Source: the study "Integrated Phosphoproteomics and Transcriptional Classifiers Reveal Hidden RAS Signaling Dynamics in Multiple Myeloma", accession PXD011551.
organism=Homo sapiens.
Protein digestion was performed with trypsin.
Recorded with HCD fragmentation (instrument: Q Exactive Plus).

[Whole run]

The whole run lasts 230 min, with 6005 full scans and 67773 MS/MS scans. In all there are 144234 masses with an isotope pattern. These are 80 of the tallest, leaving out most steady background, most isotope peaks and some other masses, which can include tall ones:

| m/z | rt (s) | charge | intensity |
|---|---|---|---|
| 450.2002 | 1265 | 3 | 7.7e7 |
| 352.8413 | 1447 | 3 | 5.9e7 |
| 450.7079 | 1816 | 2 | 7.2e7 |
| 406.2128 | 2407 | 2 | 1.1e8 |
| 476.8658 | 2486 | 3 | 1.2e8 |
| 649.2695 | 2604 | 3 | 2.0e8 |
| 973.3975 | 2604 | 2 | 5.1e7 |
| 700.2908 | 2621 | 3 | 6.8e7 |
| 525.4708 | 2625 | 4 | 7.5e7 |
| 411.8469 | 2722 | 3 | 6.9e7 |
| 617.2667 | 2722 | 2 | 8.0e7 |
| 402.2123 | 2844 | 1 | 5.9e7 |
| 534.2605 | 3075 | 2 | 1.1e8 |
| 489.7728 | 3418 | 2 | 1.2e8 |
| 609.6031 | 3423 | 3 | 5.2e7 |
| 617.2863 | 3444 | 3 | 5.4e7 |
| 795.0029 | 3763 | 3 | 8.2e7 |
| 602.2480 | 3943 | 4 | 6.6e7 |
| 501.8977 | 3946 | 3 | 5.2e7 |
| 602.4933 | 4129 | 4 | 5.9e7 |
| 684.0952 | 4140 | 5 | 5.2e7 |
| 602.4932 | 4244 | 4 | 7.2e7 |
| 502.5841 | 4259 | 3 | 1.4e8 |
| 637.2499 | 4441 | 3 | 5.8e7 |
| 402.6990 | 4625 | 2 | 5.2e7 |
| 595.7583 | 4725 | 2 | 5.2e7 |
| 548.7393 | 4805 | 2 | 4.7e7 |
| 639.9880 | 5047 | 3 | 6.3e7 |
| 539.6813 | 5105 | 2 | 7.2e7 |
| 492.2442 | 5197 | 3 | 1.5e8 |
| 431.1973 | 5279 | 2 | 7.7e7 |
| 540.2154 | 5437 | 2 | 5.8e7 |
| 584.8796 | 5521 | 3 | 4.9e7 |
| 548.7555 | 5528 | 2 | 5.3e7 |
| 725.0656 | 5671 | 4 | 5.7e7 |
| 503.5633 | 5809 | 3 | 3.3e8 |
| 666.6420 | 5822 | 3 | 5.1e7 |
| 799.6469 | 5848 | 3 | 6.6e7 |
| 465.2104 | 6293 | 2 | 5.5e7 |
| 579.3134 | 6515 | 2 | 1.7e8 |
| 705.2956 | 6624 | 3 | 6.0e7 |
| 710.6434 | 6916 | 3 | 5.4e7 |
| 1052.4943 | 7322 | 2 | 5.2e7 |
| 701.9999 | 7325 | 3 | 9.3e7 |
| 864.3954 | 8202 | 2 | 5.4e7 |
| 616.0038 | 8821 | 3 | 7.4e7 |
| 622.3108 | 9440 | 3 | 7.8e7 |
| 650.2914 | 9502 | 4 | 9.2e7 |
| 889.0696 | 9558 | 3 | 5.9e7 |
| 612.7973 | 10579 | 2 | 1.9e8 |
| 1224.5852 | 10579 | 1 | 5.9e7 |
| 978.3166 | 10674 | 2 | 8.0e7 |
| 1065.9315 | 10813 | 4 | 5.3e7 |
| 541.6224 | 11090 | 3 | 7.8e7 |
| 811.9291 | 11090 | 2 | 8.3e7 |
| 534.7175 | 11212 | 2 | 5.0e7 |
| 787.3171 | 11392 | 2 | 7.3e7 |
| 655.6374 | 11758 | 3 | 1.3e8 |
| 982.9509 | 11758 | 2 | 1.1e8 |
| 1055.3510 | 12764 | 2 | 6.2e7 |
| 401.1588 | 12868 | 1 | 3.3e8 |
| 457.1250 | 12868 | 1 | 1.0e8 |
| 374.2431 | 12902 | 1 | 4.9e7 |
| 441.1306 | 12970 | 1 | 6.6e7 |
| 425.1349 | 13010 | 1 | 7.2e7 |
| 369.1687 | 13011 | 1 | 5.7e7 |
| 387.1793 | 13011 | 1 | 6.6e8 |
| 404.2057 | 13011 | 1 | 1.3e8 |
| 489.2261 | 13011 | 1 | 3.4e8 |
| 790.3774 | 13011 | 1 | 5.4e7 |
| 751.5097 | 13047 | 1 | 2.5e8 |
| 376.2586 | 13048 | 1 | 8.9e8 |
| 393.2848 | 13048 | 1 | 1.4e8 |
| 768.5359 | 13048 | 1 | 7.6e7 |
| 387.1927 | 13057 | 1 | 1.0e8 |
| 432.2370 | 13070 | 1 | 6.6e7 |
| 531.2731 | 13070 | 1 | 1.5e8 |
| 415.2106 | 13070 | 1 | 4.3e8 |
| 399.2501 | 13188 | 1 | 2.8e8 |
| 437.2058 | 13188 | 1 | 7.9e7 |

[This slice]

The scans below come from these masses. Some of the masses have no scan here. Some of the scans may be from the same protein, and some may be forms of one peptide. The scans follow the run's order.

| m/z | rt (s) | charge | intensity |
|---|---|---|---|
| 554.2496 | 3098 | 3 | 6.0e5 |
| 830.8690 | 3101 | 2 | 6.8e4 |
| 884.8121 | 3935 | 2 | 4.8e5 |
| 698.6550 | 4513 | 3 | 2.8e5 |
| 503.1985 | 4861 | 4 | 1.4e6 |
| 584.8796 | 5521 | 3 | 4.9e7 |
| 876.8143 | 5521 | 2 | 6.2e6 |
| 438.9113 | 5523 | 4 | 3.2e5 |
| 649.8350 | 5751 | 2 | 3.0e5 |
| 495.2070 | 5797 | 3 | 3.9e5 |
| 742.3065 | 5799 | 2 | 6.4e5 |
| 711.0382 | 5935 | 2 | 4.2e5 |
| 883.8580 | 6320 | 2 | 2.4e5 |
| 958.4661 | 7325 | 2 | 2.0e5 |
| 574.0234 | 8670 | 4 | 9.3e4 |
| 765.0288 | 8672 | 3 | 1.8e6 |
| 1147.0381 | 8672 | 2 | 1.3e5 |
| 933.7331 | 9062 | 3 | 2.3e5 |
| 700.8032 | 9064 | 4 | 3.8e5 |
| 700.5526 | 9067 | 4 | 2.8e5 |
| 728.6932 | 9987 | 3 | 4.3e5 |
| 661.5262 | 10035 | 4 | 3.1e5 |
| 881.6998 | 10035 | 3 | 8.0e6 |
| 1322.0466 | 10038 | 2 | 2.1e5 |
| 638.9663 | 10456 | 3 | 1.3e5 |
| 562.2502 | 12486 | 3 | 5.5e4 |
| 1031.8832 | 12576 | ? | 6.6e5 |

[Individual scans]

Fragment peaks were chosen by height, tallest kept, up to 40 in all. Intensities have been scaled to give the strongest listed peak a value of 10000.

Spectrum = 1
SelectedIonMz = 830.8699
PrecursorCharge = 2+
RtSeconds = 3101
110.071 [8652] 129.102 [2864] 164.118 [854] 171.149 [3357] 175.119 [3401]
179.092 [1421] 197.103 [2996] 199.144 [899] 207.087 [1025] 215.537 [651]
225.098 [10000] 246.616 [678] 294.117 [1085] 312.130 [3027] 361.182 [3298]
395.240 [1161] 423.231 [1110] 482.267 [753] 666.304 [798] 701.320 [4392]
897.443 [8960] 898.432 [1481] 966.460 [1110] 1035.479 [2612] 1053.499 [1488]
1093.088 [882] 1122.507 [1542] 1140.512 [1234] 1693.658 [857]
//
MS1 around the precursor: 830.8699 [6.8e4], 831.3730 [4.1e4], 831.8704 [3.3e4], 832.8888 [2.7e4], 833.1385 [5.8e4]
Peptide call: VVSHSSS[+79.9663]PVGGPEGER
Confidence: highly likely, 90%
Also possible: VVSHSS[+79.9663]SPVGGPEGER (less likely, 5%)
Protein: G protein-regulated inducer of neurite outgrowth 3 (GPRIN3, Q6ZVF9)
Matched peaks, assuming the first: internal SH = 225.098, y9 = 897.443, Imm-H = 110.071, y7 = 701.320, y1 = 175.119, a2 = 171.149, y3 = 361.182, internal SHS = 312.130, internal SH-CO = 197.103, y11-H3PO4 = 1053.499, a4 = 395.240, b4 = 423.231, y10-H3PO4 = 966.460, internal SHS-H2O = 294.117, internal SH-H2O = 207.087, b2 = 199.144

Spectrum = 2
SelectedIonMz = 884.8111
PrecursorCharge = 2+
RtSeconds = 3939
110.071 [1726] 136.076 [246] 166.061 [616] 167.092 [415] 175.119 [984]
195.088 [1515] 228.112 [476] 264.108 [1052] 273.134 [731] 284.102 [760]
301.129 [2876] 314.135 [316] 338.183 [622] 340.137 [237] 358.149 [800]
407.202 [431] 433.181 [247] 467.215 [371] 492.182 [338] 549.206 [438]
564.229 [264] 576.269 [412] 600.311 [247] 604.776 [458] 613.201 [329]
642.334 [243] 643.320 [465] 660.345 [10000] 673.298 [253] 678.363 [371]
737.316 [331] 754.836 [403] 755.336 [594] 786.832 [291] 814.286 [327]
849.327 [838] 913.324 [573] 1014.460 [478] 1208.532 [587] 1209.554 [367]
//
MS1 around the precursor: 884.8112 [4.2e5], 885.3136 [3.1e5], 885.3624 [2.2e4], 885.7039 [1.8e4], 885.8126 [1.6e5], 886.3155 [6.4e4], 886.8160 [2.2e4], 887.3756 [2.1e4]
Peptide call: YHGHSM[+15.9949]S[+79.9663]DPGVS[+79.9663]YR
Confidence: about even, 45%
Also possible: YHGHS[+79.9663]M[+15.9949]SDPGVS[+79.9663]YR (about even, 45%)
Protein: Pyruvate dehydrogenase E1 component subunit alpha, somatic form, mitochondrial (PDHA1, P08559) (or a close relative)
Matched peaks, assuming the first: y6-H3PO4 = 660.345, b2 = 301.129, Imm-H = 110.071, internal HG = 195.088, y1 = 175.119, b3 = 358.149, a2 = 273.134, y2 = 338.183, b8-H3PO4 = 913.324, y3-H3PO4 = 407.202, internal HG-CO = 167.092, b5-H2O = 564.229, Imm-Y = 136.076, b3-H2O = 340.137

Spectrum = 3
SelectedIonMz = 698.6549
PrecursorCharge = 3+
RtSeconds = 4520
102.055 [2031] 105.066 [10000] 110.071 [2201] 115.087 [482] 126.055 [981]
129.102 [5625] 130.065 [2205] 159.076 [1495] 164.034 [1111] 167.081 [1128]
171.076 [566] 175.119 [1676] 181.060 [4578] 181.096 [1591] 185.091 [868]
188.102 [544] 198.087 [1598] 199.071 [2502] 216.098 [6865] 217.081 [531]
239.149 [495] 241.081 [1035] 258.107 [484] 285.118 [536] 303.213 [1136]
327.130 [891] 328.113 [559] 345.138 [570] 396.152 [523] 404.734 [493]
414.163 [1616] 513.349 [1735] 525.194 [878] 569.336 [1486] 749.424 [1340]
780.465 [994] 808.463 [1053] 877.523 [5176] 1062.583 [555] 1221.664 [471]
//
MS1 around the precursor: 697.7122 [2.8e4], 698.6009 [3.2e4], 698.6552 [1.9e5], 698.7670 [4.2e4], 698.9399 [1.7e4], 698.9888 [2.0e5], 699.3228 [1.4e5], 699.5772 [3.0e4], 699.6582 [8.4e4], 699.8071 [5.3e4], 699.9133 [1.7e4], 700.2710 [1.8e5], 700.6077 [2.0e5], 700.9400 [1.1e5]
Peptide call: SQESGGTESAANPTPS[+79.9663]PIRK
Confidence: about even, 60%
Also possible: SQESGGTESAANPT[+79.9663]PSPIRK (less likely, 30%)
Protein: G protein-regulated inducer of neurite outgrowth 3 (GPRIN3, Q6ZVF9)
Matched peaks, assuming the first: b2 = 216.098, y1-H2O = 129.102, y8-H3PO4 = 877.523, b2-NH3 = 199.071, Imm-E = 102.055, y4 = 513.349, b4-H2O = 414.163, b2-H2O = 198.087, y2 = 303.213, y7-H3PO4 = 780.465, b3-H2O = 327.130, b3 = 345.138, b3-NH3 = 328.113, a2 = 188.102

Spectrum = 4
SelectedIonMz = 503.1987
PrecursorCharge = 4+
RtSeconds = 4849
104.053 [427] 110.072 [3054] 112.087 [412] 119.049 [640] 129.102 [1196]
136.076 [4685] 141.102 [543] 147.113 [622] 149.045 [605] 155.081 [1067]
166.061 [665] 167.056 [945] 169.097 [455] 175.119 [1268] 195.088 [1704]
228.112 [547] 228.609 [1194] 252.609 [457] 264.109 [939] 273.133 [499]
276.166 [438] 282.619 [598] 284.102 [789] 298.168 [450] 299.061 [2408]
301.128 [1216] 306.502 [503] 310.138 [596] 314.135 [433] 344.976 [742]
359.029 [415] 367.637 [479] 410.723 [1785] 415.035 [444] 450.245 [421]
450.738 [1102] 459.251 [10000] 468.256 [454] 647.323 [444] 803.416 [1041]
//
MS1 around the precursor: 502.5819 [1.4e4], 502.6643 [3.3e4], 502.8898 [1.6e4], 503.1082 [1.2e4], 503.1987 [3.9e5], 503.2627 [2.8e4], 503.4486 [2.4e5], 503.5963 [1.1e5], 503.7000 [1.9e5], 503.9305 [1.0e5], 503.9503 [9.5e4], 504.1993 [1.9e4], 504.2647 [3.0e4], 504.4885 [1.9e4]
Peptide call: YHGHS[+79.9663]MSDPGVS[+79.9663]YRTR
Confidence: more likely than not, 75%
Also possible: YHGHSMS[+79.9663]DPGVS[+79.9663]YRTR (less likely, 10%); none of these (less likely, 15%)
Protein: Pyruvate dehydrogenase E1 component subunit alpha, somatic form, mitochondrial (PDHA1, P08559) (or a close relative)
Matched peaks, assuming the first: y8-H3PO4(2+) = 459.251, Imm-Y = 136.076, Imm-H = 110.072, y7-H3PO4(2+) = 410.723, internal HG = 195.088, y1 = 175.119, b2 = 301.128, internal PG = 155.081, b5-H3PO4(2+) = 282.619, a2 = 273.133, y4(2+) = 298.168, y2 = 276.166, Imm-M = 104.053, Imm-R-NH3 = 112.087

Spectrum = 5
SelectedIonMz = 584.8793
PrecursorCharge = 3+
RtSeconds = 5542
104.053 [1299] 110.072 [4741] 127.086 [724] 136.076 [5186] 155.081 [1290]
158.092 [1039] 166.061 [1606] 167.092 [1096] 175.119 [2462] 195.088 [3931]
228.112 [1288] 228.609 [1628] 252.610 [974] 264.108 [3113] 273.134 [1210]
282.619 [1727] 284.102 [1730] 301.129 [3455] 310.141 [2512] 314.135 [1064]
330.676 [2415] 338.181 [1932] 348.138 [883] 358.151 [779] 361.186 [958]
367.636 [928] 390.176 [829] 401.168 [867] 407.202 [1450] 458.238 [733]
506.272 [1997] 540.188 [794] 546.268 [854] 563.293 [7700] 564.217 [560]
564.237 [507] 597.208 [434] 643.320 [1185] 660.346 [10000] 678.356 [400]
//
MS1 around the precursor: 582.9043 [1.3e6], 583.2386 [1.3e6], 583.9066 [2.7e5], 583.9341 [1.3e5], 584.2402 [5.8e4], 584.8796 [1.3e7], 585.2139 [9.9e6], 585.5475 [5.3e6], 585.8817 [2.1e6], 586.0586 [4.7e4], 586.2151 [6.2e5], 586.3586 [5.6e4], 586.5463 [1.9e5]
Peptide call: YHGHS[+79.9663]MSDPGVS[+79.9663]YR
Confidence: highly likely, 90%
Also possible: YHGHSMS[+79.9663]DPGVS[+79.9663]YR (less likely, 5%)
Protein: Pyruvate dehydrogenase E1 component subunit alpha, somatic form, mitochondrial (PDHA1, P08559) (or a close relative)
Matched peaks, assuming the first: y6-H3PO4 = 660.346, y5-H3PO4 = 563.293, Imm-Y = 136.076, Imm-H = 110.072, internal HG = 195.088, b2 = 301.129, y1 = 175.119, y6-H3PO4(2+) = 330.676, y4-H3PO4 = 506.272, y2 = 338.181, b5-H3PO4(2+) = 282.619, y3-H3PO4 = 407.202, Imm-M = 104.053, internal PG = 155.081, a2 = 273.134, internal HG-CO = 167.092, y1-NH3 = 158.092, b6-H3PO4(2+) = 348.138, b3 = 358.151, internal PG-CO = 127.086, b5-H3PO4 = 564.237

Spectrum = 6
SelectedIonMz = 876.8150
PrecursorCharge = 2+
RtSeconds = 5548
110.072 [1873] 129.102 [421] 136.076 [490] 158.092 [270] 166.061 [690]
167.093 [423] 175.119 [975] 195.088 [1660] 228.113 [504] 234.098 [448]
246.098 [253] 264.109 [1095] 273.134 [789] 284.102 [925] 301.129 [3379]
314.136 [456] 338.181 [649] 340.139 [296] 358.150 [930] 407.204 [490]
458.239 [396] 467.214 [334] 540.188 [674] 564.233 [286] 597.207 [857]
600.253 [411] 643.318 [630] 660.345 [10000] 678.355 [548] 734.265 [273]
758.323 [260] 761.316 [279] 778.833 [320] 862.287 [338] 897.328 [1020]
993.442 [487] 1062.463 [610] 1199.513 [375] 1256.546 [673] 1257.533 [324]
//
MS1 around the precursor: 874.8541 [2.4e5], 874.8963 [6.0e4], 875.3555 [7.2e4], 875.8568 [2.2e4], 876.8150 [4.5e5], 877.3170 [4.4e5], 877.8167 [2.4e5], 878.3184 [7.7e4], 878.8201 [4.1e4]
The same neutral mass as scan 5, at another charge and at about the same time. Shared peaks include that scan's b2, b3, y1 and y2.
Peptide call: YHGHS[+79.9663]MSDPGVS[+79.9663]YR
Confidence: highly likely, 95%
Protein: Pyruvate dehydrogenase E1 component subunit alpha, somatic form, mitochondrial (PDHA1, P08559) (or a close relative)
Matched peaks: y6-H3PO4 = 660.345, b2 = 301.129, Imm-H = 110.072, internal HG = 195.088, b8-H3PO4 = 897.328, y1 = 175.119, b3 = 358.150, a2 = 273.134, y2 = 338.181, Imm-Y = 136.076, y3-H3PO4 = 407.204, y9-H3PO4 = 993.442, internal HG-CO = 167.093, b3-H2O = 340.139, b5-H3PO4 = 564.233, y1-NH3 = 158.092, y6 = 758.323

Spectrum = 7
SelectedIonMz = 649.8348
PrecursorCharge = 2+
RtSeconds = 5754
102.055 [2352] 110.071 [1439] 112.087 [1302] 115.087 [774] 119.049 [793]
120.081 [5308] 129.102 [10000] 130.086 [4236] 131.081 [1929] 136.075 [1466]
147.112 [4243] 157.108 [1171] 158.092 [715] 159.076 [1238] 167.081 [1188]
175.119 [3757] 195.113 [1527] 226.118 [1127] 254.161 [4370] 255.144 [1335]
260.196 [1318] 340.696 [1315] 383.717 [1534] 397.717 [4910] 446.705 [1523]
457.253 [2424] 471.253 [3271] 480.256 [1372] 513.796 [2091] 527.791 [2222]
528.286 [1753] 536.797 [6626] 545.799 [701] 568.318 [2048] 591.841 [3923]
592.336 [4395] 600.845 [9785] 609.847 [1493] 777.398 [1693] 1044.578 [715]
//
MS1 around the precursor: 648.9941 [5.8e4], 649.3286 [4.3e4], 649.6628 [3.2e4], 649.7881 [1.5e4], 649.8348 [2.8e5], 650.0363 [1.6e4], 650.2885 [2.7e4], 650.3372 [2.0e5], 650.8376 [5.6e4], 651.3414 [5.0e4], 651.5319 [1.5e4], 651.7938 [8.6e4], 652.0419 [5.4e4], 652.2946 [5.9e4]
Peptide call: RPS[+79.9663]RVSEFLK
Confidence: more likely than not, 70%
Also possible: RPSRVS[+79.9663]EFLK (less likely, 25%)
Protein: G protein-regulated inducer of neurite outgrowth 3 (GPRIN3, Q6ZVF9)
Matched peaks, assuming the first: y1-H2O = 129.102, precursor-H3PO4(2+) = 600.845, Imm-F = 120.081, b7-H3PO4(2+) = 397.717, b2 = 254.161, y1 = 147.112, y1-NH3 = 130.086, b8-H3PO4(2+) = 471.253, Imm-E = 102.055, b9-H3PO4(2+) = 527.791, b7(2+) = 446.705, y2 = 260.196, Imm-R-NH3 = 112.087, y9-H3PO4 = 1044.578

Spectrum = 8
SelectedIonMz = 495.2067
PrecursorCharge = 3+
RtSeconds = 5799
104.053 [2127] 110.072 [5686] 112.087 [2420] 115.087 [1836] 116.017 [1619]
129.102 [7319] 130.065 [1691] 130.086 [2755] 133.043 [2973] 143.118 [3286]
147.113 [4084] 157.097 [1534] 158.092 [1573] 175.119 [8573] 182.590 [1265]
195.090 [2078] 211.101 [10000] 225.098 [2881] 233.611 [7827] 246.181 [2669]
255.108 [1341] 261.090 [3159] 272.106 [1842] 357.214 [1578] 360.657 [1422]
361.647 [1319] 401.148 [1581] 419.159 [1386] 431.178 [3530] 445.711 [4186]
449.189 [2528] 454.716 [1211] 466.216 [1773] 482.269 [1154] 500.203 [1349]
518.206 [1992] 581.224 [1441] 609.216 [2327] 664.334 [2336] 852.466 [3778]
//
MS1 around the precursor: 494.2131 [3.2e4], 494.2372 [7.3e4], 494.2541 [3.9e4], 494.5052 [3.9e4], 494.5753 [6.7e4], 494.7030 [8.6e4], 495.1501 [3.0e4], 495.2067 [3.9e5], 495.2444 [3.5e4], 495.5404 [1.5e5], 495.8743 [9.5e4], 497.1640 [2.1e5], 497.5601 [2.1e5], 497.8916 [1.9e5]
Peptide call: HGAGS[+79.9663]GC[+57.0215]LGTMEVK
Confidence: highly likely, 90%
Protein: Partitioning defective 6 homolog beta (PARD6B, Q9BYG5)
Matched peaks: y1-H2O = 129.102, Imm-H = 110.072, y1 = 147.113, Imm-C(cam) = 133.043, b6-H3PO4(2+) = 225.098, y1-NH3 = 130.086, y2 = 246.181, b6-H3PO4 = 449.189, y6 = 664.334, b7-H3PO4 = 609.216, Imm-M = 104.053, b2 = 195.090, y3-H2O = 357.214, internal GTME = 419.159

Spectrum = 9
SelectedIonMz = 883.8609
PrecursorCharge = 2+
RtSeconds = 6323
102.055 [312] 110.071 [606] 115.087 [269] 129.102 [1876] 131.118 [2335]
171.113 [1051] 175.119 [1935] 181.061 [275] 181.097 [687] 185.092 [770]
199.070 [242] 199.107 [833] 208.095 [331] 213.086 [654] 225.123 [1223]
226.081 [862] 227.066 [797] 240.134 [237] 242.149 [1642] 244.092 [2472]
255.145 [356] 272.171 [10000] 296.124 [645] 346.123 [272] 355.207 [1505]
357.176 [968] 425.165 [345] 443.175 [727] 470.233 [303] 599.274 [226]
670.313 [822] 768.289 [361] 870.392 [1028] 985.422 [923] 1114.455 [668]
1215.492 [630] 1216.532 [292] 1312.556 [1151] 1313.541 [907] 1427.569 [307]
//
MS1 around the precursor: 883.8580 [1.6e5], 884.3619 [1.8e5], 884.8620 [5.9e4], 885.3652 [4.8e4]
Peptide call: IQDPTEDAEAEDT[+79.9663]PR
Confidence: almost certain, 98%
Protein: Histone-lysine N-methyltransferase NSD2 (NSD2, O96028)
Matched peaks: y2 = 272.171, internal QD = 244.092, y1 = 175.119, b2 = 242.149, y3-H3PO4 = 355.207, b2-NH3 = 225.123, y12-H3PO4 = 1312.556, internal PT-CO = 171.113, b3 = 357.176, y9-H3PO4 = 985.422, internal PT = 199.107, y6-H3PO4 = 670.313, internal DP-CO = 185.092, internal DPTE = 443.175, internal PT-H2O = 181.097, y10-H3PO4 = 1114.455, internal DP = 213.086, y6 = 768.289, y2-NH3 = 255.145, Imm-E = 102.055, y4-H3PO4 = 470.233, internal TED = 346.123, y5-H3PO4 = 599.274

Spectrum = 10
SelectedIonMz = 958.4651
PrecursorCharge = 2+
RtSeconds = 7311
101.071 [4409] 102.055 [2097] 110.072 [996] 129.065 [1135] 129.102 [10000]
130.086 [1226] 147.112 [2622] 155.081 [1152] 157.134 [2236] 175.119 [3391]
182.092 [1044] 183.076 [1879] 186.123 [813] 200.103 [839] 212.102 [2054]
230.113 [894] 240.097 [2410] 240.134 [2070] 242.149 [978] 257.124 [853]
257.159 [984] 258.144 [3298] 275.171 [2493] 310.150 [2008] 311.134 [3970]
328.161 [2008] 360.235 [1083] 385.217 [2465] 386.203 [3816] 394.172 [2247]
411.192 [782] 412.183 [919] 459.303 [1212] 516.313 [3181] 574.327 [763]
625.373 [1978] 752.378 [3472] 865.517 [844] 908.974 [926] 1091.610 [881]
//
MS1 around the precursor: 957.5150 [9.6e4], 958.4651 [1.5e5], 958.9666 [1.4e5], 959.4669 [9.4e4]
Peptide call: QAQTQTS[+79.9663]PEHLVLQQK
Confidence: more likely than not, 65%
Also possible: QAQTQT[+79.9663]SPEHLVLQQK (less likely, 25%)
Protein: Cip1-interacting zinc finger protein (CIZ1, Q9ULV3)
Matched peaks, assuming the first: y1-H2O = 129.102, a1 = 101.071, b3-NH3 = 311.134, y3-NH3 = 386.203, y2-NH3 = 258.144, y4 = 516.313, y1 = 147.112, y2 = 275.171, y3-H2O = 385.217, Imm-E = 102.055, internal QT-H2O = 212.102, b3-H2O = 310.150, b3 = 328.161, b2-NH3 = 183.076, y1-NH3 = 130.086, b2-H2O = 182.092, Imm-H = 110.072, y2-H2O = 257.159, internal LQ = 242.149, b4-NH3 = 412.183, internal QT = 230.113, y9 = 1091.610, internal QQ = 257.124, y7 = 865.517, b2 = 200.103

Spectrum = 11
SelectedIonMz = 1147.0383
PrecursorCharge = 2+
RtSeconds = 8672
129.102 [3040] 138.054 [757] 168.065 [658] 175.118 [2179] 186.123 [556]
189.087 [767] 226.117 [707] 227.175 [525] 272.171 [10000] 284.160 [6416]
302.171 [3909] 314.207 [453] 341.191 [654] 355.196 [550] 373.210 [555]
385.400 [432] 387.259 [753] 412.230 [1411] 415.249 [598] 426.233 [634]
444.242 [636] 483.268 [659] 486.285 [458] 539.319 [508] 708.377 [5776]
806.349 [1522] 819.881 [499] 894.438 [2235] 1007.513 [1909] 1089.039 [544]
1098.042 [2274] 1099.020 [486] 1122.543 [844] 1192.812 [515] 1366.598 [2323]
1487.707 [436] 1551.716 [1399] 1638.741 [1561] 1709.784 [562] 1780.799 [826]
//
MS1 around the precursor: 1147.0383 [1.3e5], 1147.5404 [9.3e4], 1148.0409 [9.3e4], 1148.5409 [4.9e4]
Peptide call: TSLIAASGKEDDLGEPQAAS[+79.9663]PR
Confidence: almost certain, 99%
Protein: G protein-regulated inducer of neurite outgrowth 3 (GPRIN3, Q6ZVF9)
Matched peaks: y2 = 272.171, b3-H2O = 284.160, y7-H3PO4 = 708.377, b3 = 302.171, y13-H3PO4 = 1366.598, precursor-H3PO4(2+) = 1098.042, y9-H3PO4 = 894.438, y1 = 175.118, y10-H3PO4 = 1007.513, y16-H3PO4 = 1638.741, y7 = 806.349, y4-H3PO4 = 412.230, y15-H3PO4 = 1551.716, y11-H3PO4 = 1122.543, b2 = 189.087, a4 = 387.259, internal PQ = 226.117, y5-H3PO4 = 483.268, y3-H3PO4 = 341.191, b4 = 415.249, y17-H3PO4 = 1709.784, internal GK = 186.123, internal LI = 227.175, b6-H2O = 539.319, y16-H3PO4(2+) = 819.881, b5 = 486.285, internal SLI = 314.207, b15 = 1487.707

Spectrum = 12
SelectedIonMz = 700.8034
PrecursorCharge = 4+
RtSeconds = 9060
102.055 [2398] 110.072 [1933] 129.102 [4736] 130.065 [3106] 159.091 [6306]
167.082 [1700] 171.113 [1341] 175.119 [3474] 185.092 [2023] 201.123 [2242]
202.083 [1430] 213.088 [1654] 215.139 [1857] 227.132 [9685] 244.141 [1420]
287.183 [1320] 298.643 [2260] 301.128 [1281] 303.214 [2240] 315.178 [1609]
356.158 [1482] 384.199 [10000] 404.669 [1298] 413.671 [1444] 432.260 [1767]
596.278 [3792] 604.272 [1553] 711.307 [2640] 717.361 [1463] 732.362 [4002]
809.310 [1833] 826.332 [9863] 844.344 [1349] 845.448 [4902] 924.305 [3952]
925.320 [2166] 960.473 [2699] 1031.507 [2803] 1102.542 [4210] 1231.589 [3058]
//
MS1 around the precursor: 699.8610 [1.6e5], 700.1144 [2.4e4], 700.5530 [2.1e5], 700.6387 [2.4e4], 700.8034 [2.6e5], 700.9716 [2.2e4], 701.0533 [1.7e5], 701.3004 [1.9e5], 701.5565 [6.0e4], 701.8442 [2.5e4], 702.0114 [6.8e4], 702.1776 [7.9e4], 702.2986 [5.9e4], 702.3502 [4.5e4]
Peptide call: RSAS[+79.9663]PDDDLGSSNWEAADLGNEERK at M+1
Confidence: almost certain, 99%
Protein: Small acidic protein (SMAP, O00193)
Matched peaks: b4-H3PO4 = 384.199, b8-H3PO4 = 826.332, Imm-W = 159.091, y7 = 845.448, y1-H2O = 129.102, y10 = 1102.542, y6 = 732.362, b8 = 924.305, b6-H3PO4 = 596.278, y11 = 1231.589, y9 = 1031.507, y8 = 960.473, b7-H3PO4 = 711.307, Imm-E = 102.055, b6-H3PO4(2+) = 298.643, y2 = 303.214, internal PD-CO = 185.092, y3 = 432.260, internal PD = 213.088, b3 = 315.178, b7-H3PO4(2+) = 356.158, b8-H3PO4(2+) = 413.671, internal SN = 202.083, b2 = 244.141, internal LG = 171.113, a3 = 287.183, internal NW = 301.128

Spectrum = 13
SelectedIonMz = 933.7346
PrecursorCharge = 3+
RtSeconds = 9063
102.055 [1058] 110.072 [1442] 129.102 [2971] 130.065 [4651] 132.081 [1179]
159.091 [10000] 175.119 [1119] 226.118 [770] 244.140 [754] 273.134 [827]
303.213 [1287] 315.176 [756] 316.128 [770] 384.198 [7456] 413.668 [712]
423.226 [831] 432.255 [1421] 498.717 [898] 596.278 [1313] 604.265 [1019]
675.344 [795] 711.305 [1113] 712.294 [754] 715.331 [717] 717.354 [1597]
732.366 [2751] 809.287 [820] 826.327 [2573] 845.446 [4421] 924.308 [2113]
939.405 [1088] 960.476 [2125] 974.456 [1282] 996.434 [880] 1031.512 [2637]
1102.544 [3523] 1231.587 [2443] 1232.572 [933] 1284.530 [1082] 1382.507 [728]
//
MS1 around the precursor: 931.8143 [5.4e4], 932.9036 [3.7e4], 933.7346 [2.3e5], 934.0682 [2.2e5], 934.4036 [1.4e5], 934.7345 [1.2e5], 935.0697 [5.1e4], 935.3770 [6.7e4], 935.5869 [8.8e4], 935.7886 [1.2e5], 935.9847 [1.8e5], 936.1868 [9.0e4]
Peptide call: RSAS[+79.9663]PDDDLGSSNWEAADLGNEERK
Confidence: almost certain, 99%
Protein: Small acidic protein (SMAP, O00193)
Matched peaks: Imm-W = 159.091, b4-H3PO4 = 384.198, y7 = 845.446, y10 = 1102.544, y1-H2O = 129.102, y6 = 732.366, y9 = 1031.512, b8-H3PO4 = 826.327, y11 = 1231.587, y8 = 960.476, b8 = 924.308, y3 = 432.255, b6-H3PO4 = 596.278, y2 = 303.213, b7-H3PO4 = 711.305, b9-H3PO4 = 939.405, b13-H3PO4 = 1284.530, Imm-E = 102.055, b10-H3PO4(2+) = 498.717, b10-H3PO4 = 996.434, y7(2+) = 423.226, b7 = 809.287, y5 = 675.344, internal WE = 316.128, b3 = 315.176, b2 = 244.140, b13 = 1382.507, y6-NH3 = 715.331, b8-H3PO4(2+) = 413.668

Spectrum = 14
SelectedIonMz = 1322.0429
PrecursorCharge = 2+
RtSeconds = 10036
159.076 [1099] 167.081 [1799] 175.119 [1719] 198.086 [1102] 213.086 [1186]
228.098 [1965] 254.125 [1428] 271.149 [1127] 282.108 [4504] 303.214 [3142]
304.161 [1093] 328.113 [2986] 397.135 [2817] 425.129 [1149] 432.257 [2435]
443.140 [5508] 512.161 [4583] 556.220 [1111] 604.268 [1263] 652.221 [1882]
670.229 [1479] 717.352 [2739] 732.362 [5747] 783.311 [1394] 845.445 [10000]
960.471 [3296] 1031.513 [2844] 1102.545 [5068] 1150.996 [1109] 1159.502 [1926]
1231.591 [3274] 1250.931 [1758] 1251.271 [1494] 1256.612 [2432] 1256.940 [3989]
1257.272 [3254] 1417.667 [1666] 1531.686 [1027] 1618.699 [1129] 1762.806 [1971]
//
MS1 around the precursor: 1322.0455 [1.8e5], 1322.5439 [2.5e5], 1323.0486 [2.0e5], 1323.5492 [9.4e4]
Compared with scan 13, the neutral mass is about 156.11 Da lighter. The peaks in common include that scan's y2, y3, y6, y7, y8, y9, y10 and y11.
Peptide call: SAS[+79.9663]PDDDLGSSNWEAADLGNEERK
Confidence: almost certain, 98%
Protein: Small acidic protein (SMAP, O00193)
Matched peaks: y7 = 845.445, y6 = 732.362, internal PDDD = 443.140, y10 = 1102.545, y8 = 960.471, y11 = 1231.591, y2 = 303.214, internal PDD = 328.113, y9 = 1031.513, y3 = 432.257, y16 = 1762.806, b3-H3PO4 = 228.098, y21(2+) = 1159.502, y12 = 1417.667, b7-H3PO4 = 670.229, b8-H3PO4 = 783.311, internal PD = 213.086, internal PDDDL = 556.220, y21-NH3(2+) = 1150.996, b2 = 159.076

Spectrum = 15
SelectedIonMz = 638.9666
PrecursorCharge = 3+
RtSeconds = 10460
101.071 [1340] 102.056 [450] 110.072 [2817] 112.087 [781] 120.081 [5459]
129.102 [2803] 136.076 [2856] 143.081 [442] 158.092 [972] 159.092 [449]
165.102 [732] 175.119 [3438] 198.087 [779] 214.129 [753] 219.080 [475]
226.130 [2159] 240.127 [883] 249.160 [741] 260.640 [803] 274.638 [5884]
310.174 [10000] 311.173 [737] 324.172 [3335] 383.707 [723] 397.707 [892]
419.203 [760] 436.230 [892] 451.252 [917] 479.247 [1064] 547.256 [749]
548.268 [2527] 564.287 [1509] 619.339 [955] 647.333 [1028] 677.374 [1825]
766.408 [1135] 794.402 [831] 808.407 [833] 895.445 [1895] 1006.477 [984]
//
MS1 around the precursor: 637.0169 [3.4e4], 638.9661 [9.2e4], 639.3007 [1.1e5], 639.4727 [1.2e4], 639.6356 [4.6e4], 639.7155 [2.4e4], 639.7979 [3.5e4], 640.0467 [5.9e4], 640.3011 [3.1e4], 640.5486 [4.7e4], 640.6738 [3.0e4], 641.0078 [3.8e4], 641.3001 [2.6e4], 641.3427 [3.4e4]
Peptide call: GRQHS[+79.9663]VFQSMLQNFR
Confidence: almost certain, 99%
Protein: G protein-regulated inducer of neurite outgrowth 3 (GPRIN3, Q6ZVF9)
Matched peaks: b5-H3PO4(2+) = 274.638, Imm-F = 120.081, y1 = 175.119, Imm-H = 110.072, b5-H3PO4 = 548.268, y7 = 895.445, y5 = 677.374, y4 = 564.287, Imm-Q = 101.071, b4 = 479.247, b6-H3PO4 = 647.333, y8-NH3 = 1006.477, y1-NH3 = 158.092, a4 = 451.252, b7-H3PO4(2+) = 397.707, y3 = 436.230, b4(2+) = 240.127, y6 = 808.407, b7-H3PO4 = 794.402, Imm-R-NH3 = 112.087, y3-NH3 = 419.203, b2 = 214.129, y4-NH3 = 547.256, internal SM = 219.080

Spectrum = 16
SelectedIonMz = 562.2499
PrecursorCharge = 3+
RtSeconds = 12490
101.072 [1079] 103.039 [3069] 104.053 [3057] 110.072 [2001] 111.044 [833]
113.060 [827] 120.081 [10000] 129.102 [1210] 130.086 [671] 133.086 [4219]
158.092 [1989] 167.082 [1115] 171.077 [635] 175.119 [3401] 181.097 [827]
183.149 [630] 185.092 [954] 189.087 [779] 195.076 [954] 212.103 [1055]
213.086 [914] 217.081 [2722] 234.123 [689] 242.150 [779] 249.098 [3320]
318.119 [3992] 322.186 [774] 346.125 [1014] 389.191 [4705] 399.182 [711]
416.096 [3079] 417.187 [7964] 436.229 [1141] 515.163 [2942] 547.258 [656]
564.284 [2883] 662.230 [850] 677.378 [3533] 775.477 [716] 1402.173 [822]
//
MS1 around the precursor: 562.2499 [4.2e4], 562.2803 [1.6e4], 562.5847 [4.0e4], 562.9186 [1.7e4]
Relative to scan 15, the neutral mass is about 230.15 Da lighter. The peaks in common include that scan's y1, y3, y4 and y5. Shifted by that mass: that scan's b4 to 249.098 (b2 here).
Peptide call: [-17.0265]-QHS[+79.9663]VFQSMLQNFR
Confidence: almost certain, 99%
Protein: G protein-regulated inducer of neurite outgrowth 3 (GPRIN3, Q6ZVF9)
Matched peaks: Imm-F = 120.081, b4-H3PO4 = 417.187, b3-H3PO4 = 318.119, y5 = 677.378, y1 = 175.119, b2 = 249.098, b3 = 416.096, Imm-M = 104.053, b4 = 515.163, y4 = 564.284, Imm-H = 110.072, y1-NH3 = 158.092, y3 = 436.229, Imm-Q = 101.072, b5 = 662.230, internal LQ = 242.150, y2 = 322.186, y4-NH3 = 547.258

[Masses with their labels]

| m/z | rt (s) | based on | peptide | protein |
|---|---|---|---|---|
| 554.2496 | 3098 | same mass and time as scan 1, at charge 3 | VVSHSSS[+79.9663]PVGGPEGER (site uncertain) | GPRIN3 |
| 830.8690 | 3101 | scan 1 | VVSHSSS[+79.9663]PVGGPEGER (site uncertain) | GPRIN3 |
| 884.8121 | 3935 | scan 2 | YHGHSM[+15.9949]S[+79.9663]DPGVS[+79.9663]YR (site uncertain) | PDHA1 (or a close relative) |
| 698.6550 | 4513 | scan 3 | SQESGGTESAANPTPS[+79.9663]PIRK (site uncertain) | GPRIN3 |
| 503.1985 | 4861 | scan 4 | YHGHS[+79.9663]MSDPGVS[+79.9663]YRTR (site uncertain) | PDHA1 (or a close relative) |
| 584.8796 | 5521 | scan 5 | YHGHS[+79.9663]MSDPGVS[+79.9663]YR (site uncertain) | PDHA1 (or a close relative) |
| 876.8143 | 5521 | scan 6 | YHGHS[+79.9663]MSDPGVS[+79.9663]YR | PDHA1 (or a close relative) |
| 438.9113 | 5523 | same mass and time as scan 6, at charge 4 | YHGHS[+79.9663]MSDPGVS[+79.9663]YR | PDHA1 (or a close relative) |
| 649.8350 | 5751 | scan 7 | RPS[+79.9663]RVSEFLK (site uncertain) | GPRIN3 |
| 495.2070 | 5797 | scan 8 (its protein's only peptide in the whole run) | HGAGS[+79.9663]GC[+57.0215]LGTMEVK | PARD6B (rests on one peptide) |
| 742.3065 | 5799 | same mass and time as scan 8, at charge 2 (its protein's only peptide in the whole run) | HGAGS[+79.9663]GC[+57.0215]LGTMEVK | PARD6B (rests on one peptide) |
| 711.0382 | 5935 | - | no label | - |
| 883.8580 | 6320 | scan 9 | IQDPTEDAEAEDT[+79.9663]PR | NSD2 |
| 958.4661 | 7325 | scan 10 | QAQTQTS[+79.9663]PEHLVLQQK (site uncertain) | CIZ1 |
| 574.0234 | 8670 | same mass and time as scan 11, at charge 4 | TSLIAASGKEDDLGEPQAAS[+79.9663]PR | GPRIN3 |
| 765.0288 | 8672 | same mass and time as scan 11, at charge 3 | TSLIAASGKEDDLGEPQAAS[+79.9663]PR | GPRIN3 |
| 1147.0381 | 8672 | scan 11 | TSLIAASGKEDDLGEPQAAS[+79.9663]PR | GPRIN3 |
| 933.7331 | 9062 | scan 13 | RSAS[+79.9663]PDDDLGSSNWEAADLGNEERK | SMAP |
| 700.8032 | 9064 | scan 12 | RSAS[+79.9663]PDDDLGSSNWEAADLGNEERK at M+1 | SMAP |
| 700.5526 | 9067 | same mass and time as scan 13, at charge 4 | RSAS[+79.9663]PDDDLGSSNWEAADLGNEERK | SMAP |
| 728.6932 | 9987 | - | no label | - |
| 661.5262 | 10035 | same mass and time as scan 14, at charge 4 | SAS[+79.9663]PDDDLGSSNWEAADLGNEERK | SMAP |
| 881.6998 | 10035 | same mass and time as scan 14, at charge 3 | SAS[+79.9663]PDDDLGSSNWEAADLGNEERK | SMAP |
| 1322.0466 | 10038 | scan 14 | SAS[+79.9663]PDDDLGSSNWEAADLGNEERK | SMAP |
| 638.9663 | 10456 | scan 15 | GRQHS[+79.9663]VFQSMLQNFR | GPRIN3 |
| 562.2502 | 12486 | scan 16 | [-17.0265]-QHS[+79.9663]VFQSMLQNFR | GPRIN3 |
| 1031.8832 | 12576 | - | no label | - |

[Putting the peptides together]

- Scans 1, 3, 7, 11, 15 and 16: 6 peptides of G protein-regulated inducer of neurite outgrowth 3 (GPRIN3, Q6ZVF9). These scans cover residues 13-34, 208-223, 568-587, 634-643 and 747-761 of its 776 residues.
- Scans 2, 4, 5 and 6: 2 peptides of Pyruvate dehydrogenase E1 component subunit alpha, somatic form, mitochondrial (PDHA1, P08559). These scans cover residues 289-304 of its 390 residues. Each could also come from a close relative.
- Scans 12, 13 and 14: 2 peptides of Small acidic protein (SMAP, O00193). These scans cover residues 14-38 of its 183 residues.